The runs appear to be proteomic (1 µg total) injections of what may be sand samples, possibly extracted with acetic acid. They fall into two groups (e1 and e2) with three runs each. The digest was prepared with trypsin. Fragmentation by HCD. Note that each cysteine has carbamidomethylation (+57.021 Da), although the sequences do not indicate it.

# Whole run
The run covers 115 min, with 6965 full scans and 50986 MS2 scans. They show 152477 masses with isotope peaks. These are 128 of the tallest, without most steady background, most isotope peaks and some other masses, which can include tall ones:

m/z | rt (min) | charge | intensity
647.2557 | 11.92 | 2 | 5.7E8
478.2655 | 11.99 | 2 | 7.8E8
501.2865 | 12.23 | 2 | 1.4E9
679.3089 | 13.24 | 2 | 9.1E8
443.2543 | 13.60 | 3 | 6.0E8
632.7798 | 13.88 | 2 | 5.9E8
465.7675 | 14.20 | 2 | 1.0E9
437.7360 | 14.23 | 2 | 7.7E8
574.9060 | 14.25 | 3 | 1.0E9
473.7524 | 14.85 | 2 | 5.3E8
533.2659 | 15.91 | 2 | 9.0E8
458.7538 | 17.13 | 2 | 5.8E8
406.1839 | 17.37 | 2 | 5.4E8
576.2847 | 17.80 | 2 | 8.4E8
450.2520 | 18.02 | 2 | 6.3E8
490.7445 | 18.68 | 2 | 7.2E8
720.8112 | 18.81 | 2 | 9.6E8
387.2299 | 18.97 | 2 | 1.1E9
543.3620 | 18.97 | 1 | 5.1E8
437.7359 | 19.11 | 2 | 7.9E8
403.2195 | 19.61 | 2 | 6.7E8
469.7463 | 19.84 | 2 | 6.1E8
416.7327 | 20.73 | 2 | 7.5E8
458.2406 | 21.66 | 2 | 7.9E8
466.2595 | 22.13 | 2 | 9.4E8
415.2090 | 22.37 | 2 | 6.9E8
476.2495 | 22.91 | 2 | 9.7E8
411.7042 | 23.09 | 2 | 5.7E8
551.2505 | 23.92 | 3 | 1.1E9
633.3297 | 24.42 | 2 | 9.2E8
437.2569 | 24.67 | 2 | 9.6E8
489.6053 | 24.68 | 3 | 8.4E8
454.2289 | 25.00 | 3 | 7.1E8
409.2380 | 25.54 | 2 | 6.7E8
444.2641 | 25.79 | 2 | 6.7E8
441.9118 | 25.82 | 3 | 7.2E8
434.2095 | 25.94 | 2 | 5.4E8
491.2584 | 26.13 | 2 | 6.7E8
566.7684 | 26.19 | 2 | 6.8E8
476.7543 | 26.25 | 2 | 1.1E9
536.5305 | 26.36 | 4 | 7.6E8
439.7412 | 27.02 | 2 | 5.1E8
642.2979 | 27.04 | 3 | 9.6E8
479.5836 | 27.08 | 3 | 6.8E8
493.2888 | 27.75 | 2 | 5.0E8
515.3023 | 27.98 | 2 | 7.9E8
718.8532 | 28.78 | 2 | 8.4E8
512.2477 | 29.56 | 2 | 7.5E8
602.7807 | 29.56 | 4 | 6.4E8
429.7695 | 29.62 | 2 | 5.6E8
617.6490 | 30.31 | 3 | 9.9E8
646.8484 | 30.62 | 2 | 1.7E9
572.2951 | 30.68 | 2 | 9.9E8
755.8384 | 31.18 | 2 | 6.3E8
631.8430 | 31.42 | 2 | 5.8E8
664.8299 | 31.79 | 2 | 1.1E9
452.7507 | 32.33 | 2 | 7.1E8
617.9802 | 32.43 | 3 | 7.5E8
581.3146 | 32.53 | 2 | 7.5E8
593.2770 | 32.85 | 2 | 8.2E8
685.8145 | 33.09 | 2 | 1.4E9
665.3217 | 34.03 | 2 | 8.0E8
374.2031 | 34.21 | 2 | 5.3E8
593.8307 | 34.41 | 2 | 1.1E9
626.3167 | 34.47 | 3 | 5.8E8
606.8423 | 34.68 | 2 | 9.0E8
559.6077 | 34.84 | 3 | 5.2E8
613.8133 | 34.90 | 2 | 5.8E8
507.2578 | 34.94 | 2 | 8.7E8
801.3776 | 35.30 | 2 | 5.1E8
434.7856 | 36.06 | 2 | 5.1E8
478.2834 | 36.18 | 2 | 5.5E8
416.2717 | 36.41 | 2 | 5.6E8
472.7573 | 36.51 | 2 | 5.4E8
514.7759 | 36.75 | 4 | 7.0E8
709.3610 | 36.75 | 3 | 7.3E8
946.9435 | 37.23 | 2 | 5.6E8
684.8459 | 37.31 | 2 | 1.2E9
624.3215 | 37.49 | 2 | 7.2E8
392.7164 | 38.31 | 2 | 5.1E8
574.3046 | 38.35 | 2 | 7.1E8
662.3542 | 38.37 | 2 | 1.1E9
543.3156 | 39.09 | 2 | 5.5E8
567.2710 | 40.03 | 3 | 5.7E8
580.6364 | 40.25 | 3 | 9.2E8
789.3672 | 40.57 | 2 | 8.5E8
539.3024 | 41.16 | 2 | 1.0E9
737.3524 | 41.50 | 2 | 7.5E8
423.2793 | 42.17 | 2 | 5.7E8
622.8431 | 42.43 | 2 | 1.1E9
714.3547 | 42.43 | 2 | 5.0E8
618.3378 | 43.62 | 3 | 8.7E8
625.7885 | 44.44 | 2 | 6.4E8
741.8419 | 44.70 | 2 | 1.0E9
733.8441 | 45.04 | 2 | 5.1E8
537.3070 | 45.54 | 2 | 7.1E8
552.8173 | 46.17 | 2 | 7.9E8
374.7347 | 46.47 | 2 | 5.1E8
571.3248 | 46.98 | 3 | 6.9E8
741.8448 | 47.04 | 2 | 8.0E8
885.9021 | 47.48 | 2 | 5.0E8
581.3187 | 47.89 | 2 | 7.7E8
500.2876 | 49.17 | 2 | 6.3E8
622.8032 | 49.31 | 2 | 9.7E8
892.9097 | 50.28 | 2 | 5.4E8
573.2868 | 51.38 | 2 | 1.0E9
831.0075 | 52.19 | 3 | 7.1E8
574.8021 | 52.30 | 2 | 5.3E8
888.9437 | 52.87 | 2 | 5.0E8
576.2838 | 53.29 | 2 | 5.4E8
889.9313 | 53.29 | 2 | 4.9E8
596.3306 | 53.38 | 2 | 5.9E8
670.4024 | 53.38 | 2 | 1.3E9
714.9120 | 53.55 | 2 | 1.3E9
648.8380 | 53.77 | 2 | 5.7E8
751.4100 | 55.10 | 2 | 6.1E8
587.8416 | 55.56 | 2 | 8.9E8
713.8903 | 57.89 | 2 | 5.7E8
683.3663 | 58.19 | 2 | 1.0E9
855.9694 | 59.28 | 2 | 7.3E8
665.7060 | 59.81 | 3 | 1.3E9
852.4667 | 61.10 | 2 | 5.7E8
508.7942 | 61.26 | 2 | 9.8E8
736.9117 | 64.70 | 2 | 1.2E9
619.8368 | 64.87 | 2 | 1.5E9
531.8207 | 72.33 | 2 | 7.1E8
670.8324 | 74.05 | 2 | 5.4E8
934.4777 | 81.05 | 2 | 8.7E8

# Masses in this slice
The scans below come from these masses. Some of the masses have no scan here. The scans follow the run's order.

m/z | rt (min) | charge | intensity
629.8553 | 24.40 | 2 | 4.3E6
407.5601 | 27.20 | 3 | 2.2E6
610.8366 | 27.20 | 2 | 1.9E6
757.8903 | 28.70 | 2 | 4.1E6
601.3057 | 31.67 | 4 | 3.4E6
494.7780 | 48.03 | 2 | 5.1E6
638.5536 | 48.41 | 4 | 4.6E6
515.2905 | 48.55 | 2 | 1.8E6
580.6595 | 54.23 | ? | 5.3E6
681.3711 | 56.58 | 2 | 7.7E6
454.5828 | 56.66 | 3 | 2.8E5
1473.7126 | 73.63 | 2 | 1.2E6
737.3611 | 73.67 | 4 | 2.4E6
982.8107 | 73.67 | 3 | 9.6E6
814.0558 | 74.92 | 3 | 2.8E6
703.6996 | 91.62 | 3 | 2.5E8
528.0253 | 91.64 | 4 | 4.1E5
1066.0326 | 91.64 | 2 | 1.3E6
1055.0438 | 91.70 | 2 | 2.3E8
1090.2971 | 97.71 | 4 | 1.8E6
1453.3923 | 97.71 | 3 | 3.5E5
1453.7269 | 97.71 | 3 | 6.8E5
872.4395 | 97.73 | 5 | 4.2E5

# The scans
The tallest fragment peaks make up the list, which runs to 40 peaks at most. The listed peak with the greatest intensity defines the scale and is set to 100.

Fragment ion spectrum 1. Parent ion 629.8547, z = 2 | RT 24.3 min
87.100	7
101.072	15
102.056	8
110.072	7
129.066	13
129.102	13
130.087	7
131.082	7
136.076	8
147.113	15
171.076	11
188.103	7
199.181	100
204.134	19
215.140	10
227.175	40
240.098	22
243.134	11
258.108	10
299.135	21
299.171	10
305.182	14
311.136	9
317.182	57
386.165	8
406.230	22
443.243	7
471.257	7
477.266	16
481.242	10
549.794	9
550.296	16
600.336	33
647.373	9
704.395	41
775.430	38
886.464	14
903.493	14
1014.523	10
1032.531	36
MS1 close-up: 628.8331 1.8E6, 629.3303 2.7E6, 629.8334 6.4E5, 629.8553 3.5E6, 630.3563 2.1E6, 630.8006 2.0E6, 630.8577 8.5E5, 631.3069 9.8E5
Interpretation: IIEQAGGLATTGK, confident, 99%
Peak identities: 101.07 (imm Q), 102.06 (imm E), 129.07 (internal AG), 129.10 (y1-H2O), 130.09 (y1-NH3), 147.11 (y1), 199.18 (a2), 204.13 (y2), 215.14 (internal IE-CO), 227.18 (b2), 240.10 (internal EQ-H2O), 243.13 (internal IE), 258.11 (internal EQ), 299.17 (internal AGGL), 305.18 (y3), 386.17 (internal EQAG), 406.23 (y4), 443.24 (y10-H2O²⁺), 477.27 (y5), 647.37 (y7), 704.40 (y8), 775.43 (y9), 886.46 (y10-NH3), 903.49 (y10), 1014.52 (y11-H2O), 1032.53 (y11)

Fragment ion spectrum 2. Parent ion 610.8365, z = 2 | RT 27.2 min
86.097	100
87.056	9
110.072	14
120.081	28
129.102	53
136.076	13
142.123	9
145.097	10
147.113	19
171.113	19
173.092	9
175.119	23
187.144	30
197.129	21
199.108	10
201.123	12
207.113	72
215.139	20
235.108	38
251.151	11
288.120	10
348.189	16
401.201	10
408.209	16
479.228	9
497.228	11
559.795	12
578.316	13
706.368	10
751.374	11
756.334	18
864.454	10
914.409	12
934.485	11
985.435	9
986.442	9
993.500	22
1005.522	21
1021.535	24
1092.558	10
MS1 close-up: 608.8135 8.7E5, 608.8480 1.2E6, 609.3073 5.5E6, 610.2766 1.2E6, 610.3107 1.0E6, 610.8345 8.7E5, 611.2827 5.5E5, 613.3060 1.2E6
Interpretation: KVELINYGER, confident, 98%
Peak identities: 86.10 (imm L/I), 87.06 (imm N), 136.08 (imm Y), 175.12 (y1), 751.37 (y6), 864.45 (y7), 993.50 (y8), 1092.56 (y9)
Apparently also in the isolation window: LTADIQAVSSSK, charge 2, m/z 610.33; its peaks: 147.11 (y1), 215.14 (b2), 401.20 (b4), 408.21 (y4), 578.32 (y6), 706.37 (y7), 934.49 (y9), 1005.52 (y10)

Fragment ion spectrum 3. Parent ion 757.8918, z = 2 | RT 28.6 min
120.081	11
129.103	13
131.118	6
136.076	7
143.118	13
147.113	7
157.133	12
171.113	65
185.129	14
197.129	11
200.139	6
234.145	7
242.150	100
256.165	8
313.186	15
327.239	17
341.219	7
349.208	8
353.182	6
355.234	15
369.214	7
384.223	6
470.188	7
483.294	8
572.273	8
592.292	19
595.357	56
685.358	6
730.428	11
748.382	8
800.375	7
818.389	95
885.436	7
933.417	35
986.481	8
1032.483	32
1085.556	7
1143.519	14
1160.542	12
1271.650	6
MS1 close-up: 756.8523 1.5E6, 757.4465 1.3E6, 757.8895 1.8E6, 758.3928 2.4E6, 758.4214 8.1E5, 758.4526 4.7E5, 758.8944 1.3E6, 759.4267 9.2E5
Interpretation: VAALQVDPEGGETTK, confident, 99%
Peak identities: 129.10 (y1-H2O), 143.12 (a2), 147.11 (y1), 157.13 (internal AL-CO), 171.11 (b2), 185.13 (internal AL), 242.15 (b3), 256.17 (internal AAL), 313.19 (internal ALQ), 327.24 (a4), 341.22 (internal LQV), 349.21 (y3), 355.23 (b4), 384.22 (internal AALQ), 470.19 (internal PEGGE), 483.29 (b5), 592.29 (y6), 800.38 (y8-H2O), 818.39 (y8), 933.42 (y9), 1032.48 (y10), 1143.52 (y11-NH3), 1160.54 (y11)

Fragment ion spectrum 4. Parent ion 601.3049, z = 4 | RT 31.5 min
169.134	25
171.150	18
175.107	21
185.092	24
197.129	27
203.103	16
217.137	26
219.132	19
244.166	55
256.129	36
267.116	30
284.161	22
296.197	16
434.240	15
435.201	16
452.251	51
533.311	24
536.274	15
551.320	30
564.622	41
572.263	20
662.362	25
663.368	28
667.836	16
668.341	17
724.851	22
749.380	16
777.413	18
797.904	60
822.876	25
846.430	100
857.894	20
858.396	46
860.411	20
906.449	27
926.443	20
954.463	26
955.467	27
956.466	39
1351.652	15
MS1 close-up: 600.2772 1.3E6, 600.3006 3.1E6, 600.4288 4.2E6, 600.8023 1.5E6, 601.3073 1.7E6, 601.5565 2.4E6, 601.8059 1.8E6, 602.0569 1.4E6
Interpretation: PGTPVVCPPYTHRPDEQLNPK, fairly confident, 90%
Peak identities: 169.13 (internal PV-CO), 197.13 (internal PV), 244.17 (y2), 256.13 (b3), 296.20 (internal PVV), 434.24 (b5-H2O), 452.25 (b5), 533.31 (b6-H2O), 551.32 (b6), 564.62 (y14³⁺), 749.38 (y12²⁺), 797.90 (y13²⁺), 846.43 (y14²⁺), 926.44 (y15²⁺)

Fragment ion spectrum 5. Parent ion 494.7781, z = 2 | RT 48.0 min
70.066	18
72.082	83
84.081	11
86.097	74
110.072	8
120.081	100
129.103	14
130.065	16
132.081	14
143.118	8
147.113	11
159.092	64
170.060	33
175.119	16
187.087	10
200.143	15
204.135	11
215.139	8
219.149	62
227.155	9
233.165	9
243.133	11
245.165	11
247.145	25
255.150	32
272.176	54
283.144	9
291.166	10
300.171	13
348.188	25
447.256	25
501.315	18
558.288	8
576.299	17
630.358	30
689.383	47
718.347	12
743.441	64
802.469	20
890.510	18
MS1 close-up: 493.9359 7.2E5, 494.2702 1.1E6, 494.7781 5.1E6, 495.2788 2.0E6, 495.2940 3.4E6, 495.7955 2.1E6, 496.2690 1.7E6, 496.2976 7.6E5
Interpretation: WLLEVGSGK, confident, 99%
Peak identities: 72.08 (imm V), 84.08 (imm K-NH3), 86.10 (imm L/I), 129.10 (y1-H2O), 147.11 (y1), 159.09 (imm W), 204.14 (y2), 215.14 (internal LE-CO), 243.13 (internal LE), 272.18 (a2), 291.17 (y3), 300.17 (b2), 348.19 (y4), 447.26 (y5), 558.29 (y6-H2O), 576.30 (y6), 689.38 (y7), 802.47 (y8)
Apparently also in the isolation window: VFLENVIR, charge 2, m/z 495.29; its peaks: 175.12 (y1), 247.15 (b2), 501.32 (y4), 630.36 (y5), 743.44 (y6), 890.51 (y7)

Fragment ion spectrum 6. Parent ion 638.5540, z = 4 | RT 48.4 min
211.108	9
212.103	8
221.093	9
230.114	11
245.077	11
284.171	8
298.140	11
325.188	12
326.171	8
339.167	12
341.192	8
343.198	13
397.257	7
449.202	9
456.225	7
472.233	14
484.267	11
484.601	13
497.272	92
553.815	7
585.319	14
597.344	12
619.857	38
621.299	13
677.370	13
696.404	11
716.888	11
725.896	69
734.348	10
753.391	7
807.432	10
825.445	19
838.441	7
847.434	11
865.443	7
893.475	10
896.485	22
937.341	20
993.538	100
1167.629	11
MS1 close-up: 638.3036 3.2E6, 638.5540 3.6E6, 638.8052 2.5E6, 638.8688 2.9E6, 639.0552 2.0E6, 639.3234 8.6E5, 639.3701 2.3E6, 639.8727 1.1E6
Interpretation: YGIDEEDDYPDSRPTVILMGHK via the M+1 peak, fairly confident, 90%
Peak identities: 221.09 (b2), 284.17 (y2), 341.19 (y3), 449.20 (b4), 472.23 (y4), 484.27 (y13³⁺), 484.60 (y13³⁺ iso1), 585.32 (y5), 619.86 (y11²⁺), 677.37 (y12²⁺), 716.89 (y13-H2O²⁺), 725.90 (y13²⁺), 807.43 (y14²⁺), 937.34 (b8)

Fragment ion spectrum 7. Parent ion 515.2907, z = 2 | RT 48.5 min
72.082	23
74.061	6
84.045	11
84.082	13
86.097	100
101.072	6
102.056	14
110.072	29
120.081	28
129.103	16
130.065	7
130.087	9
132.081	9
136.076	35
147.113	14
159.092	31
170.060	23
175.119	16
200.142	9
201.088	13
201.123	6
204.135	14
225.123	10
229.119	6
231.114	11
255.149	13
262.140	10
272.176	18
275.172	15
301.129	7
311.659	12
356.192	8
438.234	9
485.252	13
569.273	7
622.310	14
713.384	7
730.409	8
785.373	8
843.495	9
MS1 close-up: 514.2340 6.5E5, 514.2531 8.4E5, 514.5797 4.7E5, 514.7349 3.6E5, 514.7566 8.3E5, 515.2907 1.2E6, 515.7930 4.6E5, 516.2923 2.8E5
Interpretation: WLQNLIDK, fairly confident, 85%
Peak identities: 84.05 (imm Q-NH3), 84.08 (imm K-NH3), 86.10 (imm L/I), 101.07 (imm Q), 129.10 (y1-H2O), 130.09 (y1-NH3), 147.11 (y1), 159.09 (imm W), 262.14 (y2), 272.18 (a2), 356.19 (internal LQN), 713.38 (y6-NH3), 730.41 (y6), 843.50 (y7)

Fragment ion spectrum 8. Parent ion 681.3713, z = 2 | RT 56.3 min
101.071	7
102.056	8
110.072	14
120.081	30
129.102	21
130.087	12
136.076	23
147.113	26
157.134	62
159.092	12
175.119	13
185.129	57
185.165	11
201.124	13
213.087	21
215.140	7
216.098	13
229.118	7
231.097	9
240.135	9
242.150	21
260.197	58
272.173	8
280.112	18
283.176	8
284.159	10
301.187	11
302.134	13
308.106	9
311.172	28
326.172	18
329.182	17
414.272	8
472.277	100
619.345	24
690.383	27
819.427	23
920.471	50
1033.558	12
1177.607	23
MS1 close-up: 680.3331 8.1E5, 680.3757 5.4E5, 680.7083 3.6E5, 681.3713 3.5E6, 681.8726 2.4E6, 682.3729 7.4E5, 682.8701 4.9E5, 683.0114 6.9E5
Interpretation: LAGSLTEAFPDLK, confident, 99%
Peak identities: 102.06 (imm E), 120.08 (imm F), 129.10 (y1-H2O), 130.09 (y1-NH3), 147.11 (y1), 157.13 (a2), 185.13 (b2), 201.12 (internal SL), 213.09 (internal PD), 215.14 (internal LT), 216.10 (internal AGS), 229.12 (internal DL), 231.10 (internal TE), 242.15 (b3), 260.20 (y2), 301.19 (a4), 302.13 (internal TEA), 311.17 (b4-H2O), 326.17 (internal PDL), 329.18 (b4), 472.28 (y4), 619.35 (y5), 690.38 (y6), 819.43 (y7), 920.47 (y8), 1033.56 (y9), 1177.61 (y11)

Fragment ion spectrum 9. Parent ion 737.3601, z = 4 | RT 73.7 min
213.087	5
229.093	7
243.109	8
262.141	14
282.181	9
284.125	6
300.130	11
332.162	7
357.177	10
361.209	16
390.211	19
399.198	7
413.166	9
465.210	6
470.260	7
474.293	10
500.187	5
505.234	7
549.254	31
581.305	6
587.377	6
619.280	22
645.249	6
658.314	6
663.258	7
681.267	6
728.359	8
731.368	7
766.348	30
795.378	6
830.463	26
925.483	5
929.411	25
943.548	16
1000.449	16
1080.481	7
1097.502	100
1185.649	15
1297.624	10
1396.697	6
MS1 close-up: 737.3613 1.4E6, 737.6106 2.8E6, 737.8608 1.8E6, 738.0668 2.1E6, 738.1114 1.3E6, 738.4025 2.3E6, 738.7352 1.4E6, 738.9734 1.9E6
Interpretation: ETAESYLGTTVNNAVVTVPAYFNDSQR, fairly confident, 90%
Peak identities: 213.09 (b2-H2O), 229.09 (internal NN), 284.13 (b3-H2O), 300.13 (internal NNA), 332.16 (internal PAY), 390.21 (y3), 399.20 (internal VNNA), 413.17 (b4-H2O), 465.21 (y7²⁺), 505.23 (y4), 549.25 (y9²⁺), 619.28 (y5), 663.26 (b6-H2O), 681.27 (b6), 766.35 (y6), 929.41 (y7), 1000.45 (y8), 1080.48 (y9-NH3), 1097.50 (y9), 1297.62 (y11), 1396.70 (y12)
Apparently also in the isolation window: SIGNAGLDISVNQLNEIIVDK, charge 3, m/z 738.07; its peaks: 262.14 (y2), 361.21 (y3), 474.29 (y4), 587.38 (y5), 728.36 (b8), 830.46 (y7), 943.55 (y8), 1185.65 (y10)

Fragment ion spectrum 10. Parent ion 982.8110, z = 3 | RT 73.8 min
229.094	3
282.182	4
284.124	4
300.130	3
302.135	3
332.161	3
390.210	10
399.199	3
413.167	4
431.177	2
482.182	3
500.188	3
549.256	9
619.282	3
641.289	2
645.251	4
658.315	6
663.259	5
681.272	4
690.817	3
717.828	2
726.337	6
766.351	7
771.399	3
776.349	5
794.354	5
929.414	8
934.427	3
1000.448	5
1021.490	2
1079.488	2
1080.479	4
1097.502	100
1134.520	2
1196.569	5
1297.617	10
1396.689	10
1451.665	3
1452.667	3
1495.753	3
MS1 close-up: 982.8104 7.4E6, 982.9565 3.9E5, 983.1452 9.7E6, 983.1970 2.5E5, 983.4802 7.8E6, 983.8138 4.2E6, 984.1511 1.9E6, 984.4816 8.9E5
The same neutral mass as scan 9, in a different charge state and at about the same time. Shared peaks include scan 9's y5, y6, y7, y8, y9, y9²⁺, y11 and y12.
Interpretation: ETAESYLGTTVNNAVVTVPAYFNDSQR, confident, 99%
Peak identities: 229.09 (internal NN), 284.12 (b3-H2O), 300.13 (internal NNA), 302.14 (b3), 332.16 (internal PAY), 390.21 (y3), 399.20 (internal VNNA), 413.17 (b4-H2O), 431.18 (b4), 549.26 (y9²⁺), 619.28 (y5), 663.26 (b6-H2O), 681.27 (b6), 766.35 (y6), 776.35 (b7-H2O), 794.35 (b7), 929.41 (y7), 1000.45 (y8), 1079.49 (y9-H2O), 1080.48 (y9-NH3), 1097.50 (y9), 1196.57 (y10), 1297.62 (y11), 1396.69 (y12), 1451.67 (b14), 1452.67 (b14 iso1), 1495.75 (y13)

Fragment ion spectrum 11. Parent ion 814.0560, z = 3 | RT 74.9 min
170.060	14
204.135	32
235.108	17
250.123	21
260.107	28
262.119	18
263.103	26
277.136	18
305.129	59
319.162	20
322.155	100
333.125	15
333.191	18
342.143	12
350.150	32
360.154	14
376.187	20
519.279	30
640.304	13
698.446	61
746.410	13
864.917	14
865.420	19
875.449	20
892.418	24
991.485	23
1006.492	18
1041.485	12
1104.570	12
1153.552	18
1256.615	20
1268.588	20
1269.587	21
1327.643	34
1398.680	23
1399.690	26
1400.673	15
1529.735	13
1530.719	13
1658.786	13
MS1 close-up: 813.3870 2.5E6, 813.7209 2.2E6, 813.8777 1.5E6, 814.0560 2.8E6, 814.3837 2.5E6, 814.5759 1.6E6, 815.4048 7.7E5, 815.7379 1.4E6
Interpretation: WYFGGVAGAMAACCTHPLDLLK via the M+2 peak, fairly confident, 90%
Peak identities: 260.11 (internal GAM), 262.12 (internal FGG), 322.16 (a2), 350.15 (b2), 698.45 (y6), 864.92 (y16²⁺), 865.42 (y16²⁺ iso1), 1256.62 (y10), 1327.64 (y11), 1398.68 (y12), 1399.69 (y12 iso1), 1529.74 (y13)

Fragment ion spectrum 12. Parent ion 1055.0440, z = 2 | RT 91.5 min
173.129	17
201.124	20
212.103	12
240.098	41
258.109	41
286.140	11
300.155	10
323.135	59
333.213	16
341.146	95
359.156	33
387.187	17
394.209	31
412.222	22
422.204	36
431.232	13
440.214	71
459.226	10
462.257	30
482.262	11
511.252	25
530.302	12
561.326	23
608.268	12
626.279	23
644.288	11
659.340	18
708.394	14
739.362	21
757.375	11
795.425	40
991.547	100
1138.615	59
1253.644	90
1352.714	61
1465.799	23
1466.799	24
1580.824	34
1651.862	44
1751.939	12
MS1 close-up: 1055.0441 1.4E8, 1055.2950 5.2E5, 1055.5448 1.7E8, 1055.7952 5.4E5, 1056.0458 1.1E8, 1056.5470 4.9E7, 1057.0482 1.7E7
Interpretation: EQTVADLVDFPVSFVESVK, confident, 99%
Peak identities: 173.13 (internal TV-CO), 201.12 (internal TV), 240.10 (b2-H2O), 258.11 (b2), 286.14 (internal VAD), 300.16 (internal ADL), 333.21 (y3), 341.15 (b3-H2O), 359.16 (b3), 387.19 (internal TVAD), 431.23 (internal FPVS), 440.21 (b4-H2O), 459.23 (internal VDFP), 462.26 (y4), 511.25 (b5-H2O), 530.30 (internal PVSFV), 561.33 (y5), 626.28 (b6-H2O), 644.29 (b6), 659.34 (internal PVSFVE), 708.39 (y6), 739.36 (b7-H2O), 757.38 (b7), 795.43 (y7), 991.55 (y9), 1138.62 (y10), 1253.64 (y11), 1352.71 (y12), 1465.80 (y13), 1466.80 (y13 iso1), 1580.82 (y14), 1651.86 (y15)

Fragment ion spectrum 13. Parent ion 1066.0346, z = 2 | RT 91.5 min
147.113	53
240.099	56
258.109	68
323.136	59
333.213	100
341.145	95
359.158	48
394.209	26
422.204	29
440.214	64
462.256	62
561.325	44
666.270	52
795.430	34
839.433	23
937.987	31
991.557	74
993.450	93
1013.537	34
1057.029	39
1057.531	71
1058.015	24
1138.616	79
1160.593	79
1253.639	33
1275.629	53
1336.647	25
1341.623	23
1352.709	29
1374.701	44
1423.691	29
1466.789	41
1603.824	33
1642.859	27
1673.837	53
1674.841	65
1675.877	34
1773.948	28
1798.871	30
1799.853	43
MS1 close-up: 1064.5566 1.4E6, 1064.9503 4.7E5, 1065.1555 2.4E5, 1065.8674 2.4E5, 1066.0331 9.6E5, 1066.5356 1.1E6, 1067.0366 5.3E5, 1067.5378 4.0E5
Compared with scan 12, the neutral mass is about 21.98 Da heavier. Recurring here: that scan's y3, y4, y5, y7, y9, y10, y11 and y12. Shifted by that mass: that scan's b6 to 666.27, y15 to 1673.84.
Interpretation: EQTVADLVDFPVSFVESVK plus a sodium ion in place of a proton (+21.982 Da), site not determined, fairly confident, 90%
Peak identities: 147.11 (y1), 240.10 (b2-H2O), 258.11 (b2), 333.21 (y3), 341.15 (b3-H2O), 359.16 (b3), 440.21 (b4-H2O), 462.26 (y4), 561.33 (y5), 666.27 (b6), 795.43 (y7), 991.56 (y9), 993.45 (b9), 1057.03 (precursor-H2O²⁺), 1057.53 (precursor-NH3²⁺), 1138.62 (y10), 1253.64 (y11), 1336.65 (b12), 1352.71 (y12), 1423.69 (b13), 1673.84 (y15), 1674.84 (y15 iso1), 1798.87 (b16)

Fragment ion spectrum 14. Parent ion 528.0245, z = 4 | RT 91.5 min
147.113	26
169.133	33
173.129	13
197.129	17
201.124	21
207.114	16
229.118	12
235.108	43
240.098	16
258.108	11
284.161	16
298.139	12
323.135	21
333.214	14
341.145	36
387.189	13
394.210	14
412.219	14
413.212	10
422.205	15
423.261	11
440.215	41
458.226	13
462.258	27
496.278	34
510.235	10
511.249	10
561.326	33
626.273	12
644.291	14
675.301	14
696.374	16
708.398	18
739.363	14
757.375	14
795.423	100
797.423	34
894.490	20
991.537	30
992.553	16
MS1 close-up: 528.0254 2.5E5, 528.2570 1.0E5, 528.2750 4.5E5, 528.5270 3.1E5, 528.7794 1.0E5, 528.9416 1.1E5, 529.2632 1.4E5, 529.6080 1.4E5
Same neutral mass as scan 12, at another charge and at about the same time. The peaks in common include scan 12's b2, b6, b7, y3, y4, y5, y6 and y7.
Interpretation: EQTVADLVDFPVSFVESVK, confident, 99%
Peak identities: 147.11 (y1), 169.13 (internal PV-CO), 173.13 (internal TV-CO), 197.13 (internal PV), 201.12 (internal TV), 207.11 (internal SF-CO), 229.12 (internal DL), 235.11 (internal SF), 240.10 (b2-H2O), 258.11 (b2), 284.16 (internal PVS), 333.21 (y3), 341.15 (b3-H2O), 387.19 (internal TVAD), 440.22 (b4-H2O), 458.23 (b4), 462.26 (y4), 496.28 (y9²⁺), 511.25 (b5-H2O), 561.33 (y5), 644.29 (b6), 708.40 (y6), 739.36 (b7-H2O), 757.38 (b7), 795.42 (y7), 894.49 (y8)

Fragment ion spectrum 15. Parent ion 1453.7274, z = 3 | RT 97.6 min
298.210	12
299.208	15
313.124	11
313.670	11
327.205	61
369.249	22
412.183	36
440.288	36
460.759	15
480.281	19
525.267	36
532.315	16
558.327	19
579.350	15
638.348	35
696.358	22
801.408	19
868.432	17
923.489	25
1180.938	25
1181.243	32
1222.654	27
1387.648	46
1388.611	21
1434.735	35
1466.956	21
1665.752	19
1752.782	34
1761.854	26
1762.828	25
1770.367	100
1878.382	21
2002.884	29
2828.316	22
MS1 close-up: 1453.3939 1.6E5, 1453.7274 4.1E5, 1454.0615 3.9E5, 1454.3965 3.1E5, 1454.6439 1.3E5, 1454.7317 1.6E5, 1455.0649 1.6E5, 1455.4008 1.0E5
Interpretation: AAALLYSEPPTATVEEAIADFQAAHEINPDWIENTVYLGK via the M+1 peak, tentative, 60%
Peak identities: 299.21 (y3-H2O), 327.21 (b4), 369.25 (internal AALL), 440.29 (b5), 480.28 (y4), 579.35 (y5), 801.41 (b8-H2O), 923.49 (y8), 1222.65 (y10), 1434.74 (y12), 1761.85 (y32-NH3²⁺), 1770.37 (y32²⁺), 1878.38 (y34²⁺)

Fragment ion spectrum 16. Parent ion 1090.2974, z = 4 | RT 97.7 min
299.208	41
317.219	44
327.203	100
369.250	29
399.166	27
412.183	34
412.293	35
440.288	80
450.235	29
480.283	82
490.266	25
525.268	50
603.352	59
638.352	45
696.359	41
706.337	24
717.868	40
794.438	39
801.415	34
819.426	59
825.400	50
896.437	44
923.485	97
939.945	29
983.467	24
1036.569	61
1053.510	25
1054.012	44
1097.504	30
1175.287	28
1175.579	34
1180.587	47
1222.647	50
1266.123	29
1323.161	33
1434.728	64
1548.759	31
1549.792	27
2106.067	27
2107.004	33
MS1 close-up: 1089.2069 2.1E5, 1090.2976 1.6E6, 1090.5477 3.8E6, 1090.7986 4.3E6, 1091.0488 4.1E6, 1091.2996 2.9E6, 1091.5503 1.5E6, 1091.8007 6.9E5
Interpretation: AAALLYSEPPTATVEEAIADFQAAHEINPDWIENTVYLGK, fairly confident, 90%
Peak identities: 299.21 (y3-H2O), 317.22 (y3), 327.20 (b4), 369.25 (internal AALL), 399.17 (internal PDW), 412.29 (a5), 440.29 (b5), 480.28 (y4), 603.35 (b6), 717.87 (y12²⁺), 794.44 (y7), 801.42 (b8-H2O), 819.43 (b8), 923.49 (y8), 1036.57 (y9), 1180.59 (y32³⁺), 1222.65 (y10), 1266.12 (y22²⁺), 1434.73 (y12), 1548.76 (y13)

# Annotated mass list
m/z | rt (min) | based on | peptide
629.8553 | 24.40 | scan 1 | IIEQAGGLATTGK
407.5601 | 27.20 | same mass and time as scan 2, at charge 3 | KVELINYGER
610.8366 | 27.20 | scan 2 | KVELINYGER
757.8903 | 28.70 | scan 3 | VAALQVDPEGGETTK
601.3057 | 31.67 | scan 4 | PGTPVVCPPYTHRPDEQLNPK
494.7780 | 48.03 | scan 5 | WLLEVGSGK
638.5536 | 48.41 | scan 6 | YGIDEEDDYPDSRPTVILMGHK via the M+1 peak
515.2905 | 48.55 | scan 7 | WLQNLIDK
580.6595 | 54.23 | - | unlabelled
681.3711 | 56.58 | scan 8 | LAGSLTEAFPDLK
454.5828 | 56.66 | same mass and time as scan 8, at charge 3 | LAGSLTEAFPDLK
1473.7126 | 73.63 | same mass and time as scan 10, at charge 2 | ETAESYLGTTVNNAVVTVPAYFNDSQR
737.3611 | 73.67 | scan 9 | ETAESYLGTTVNNAVVTVPAYFNDSQR
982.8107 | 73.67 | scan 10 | ETAESYLGTTVNNAVVTVPAYFNDSQR
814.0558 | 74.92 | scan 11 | WYFGGVAGAMAACCTHPLDLLK via the M+2 peak
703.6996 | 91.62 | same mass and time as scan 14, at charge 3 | EQTVADLVDFPVSFVESVK
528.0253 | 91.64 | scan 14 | EQTVADLVDFPVSFVESVK
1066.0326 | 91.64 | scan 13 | EQTVADLVDFPVSFVESVK with a sodium ion in place of a proton (+21.982 Da); the site is not settled
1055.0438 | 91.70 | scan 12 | EQTVADLVDFPVSFVESVK
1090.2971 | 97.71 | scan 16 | AAALLYSEPPTATVEEAIADFQAAHEINPDWIENTVYLGK
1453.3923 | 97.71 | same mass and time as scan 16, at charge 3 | AAALLYSEPPTATVEEAIADFQAAHEINPDWIENTVYLGK
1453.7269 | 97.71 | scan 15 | AAALLYSEPPTATVEEAIADFQAAHEINPDWIENTVYLGK via the M+1 peak (uncertain)
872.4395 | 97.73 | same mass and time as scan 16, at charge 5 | AAALLYSEPPTATVEEAIADFQAAHEINPDWIENTVYLGK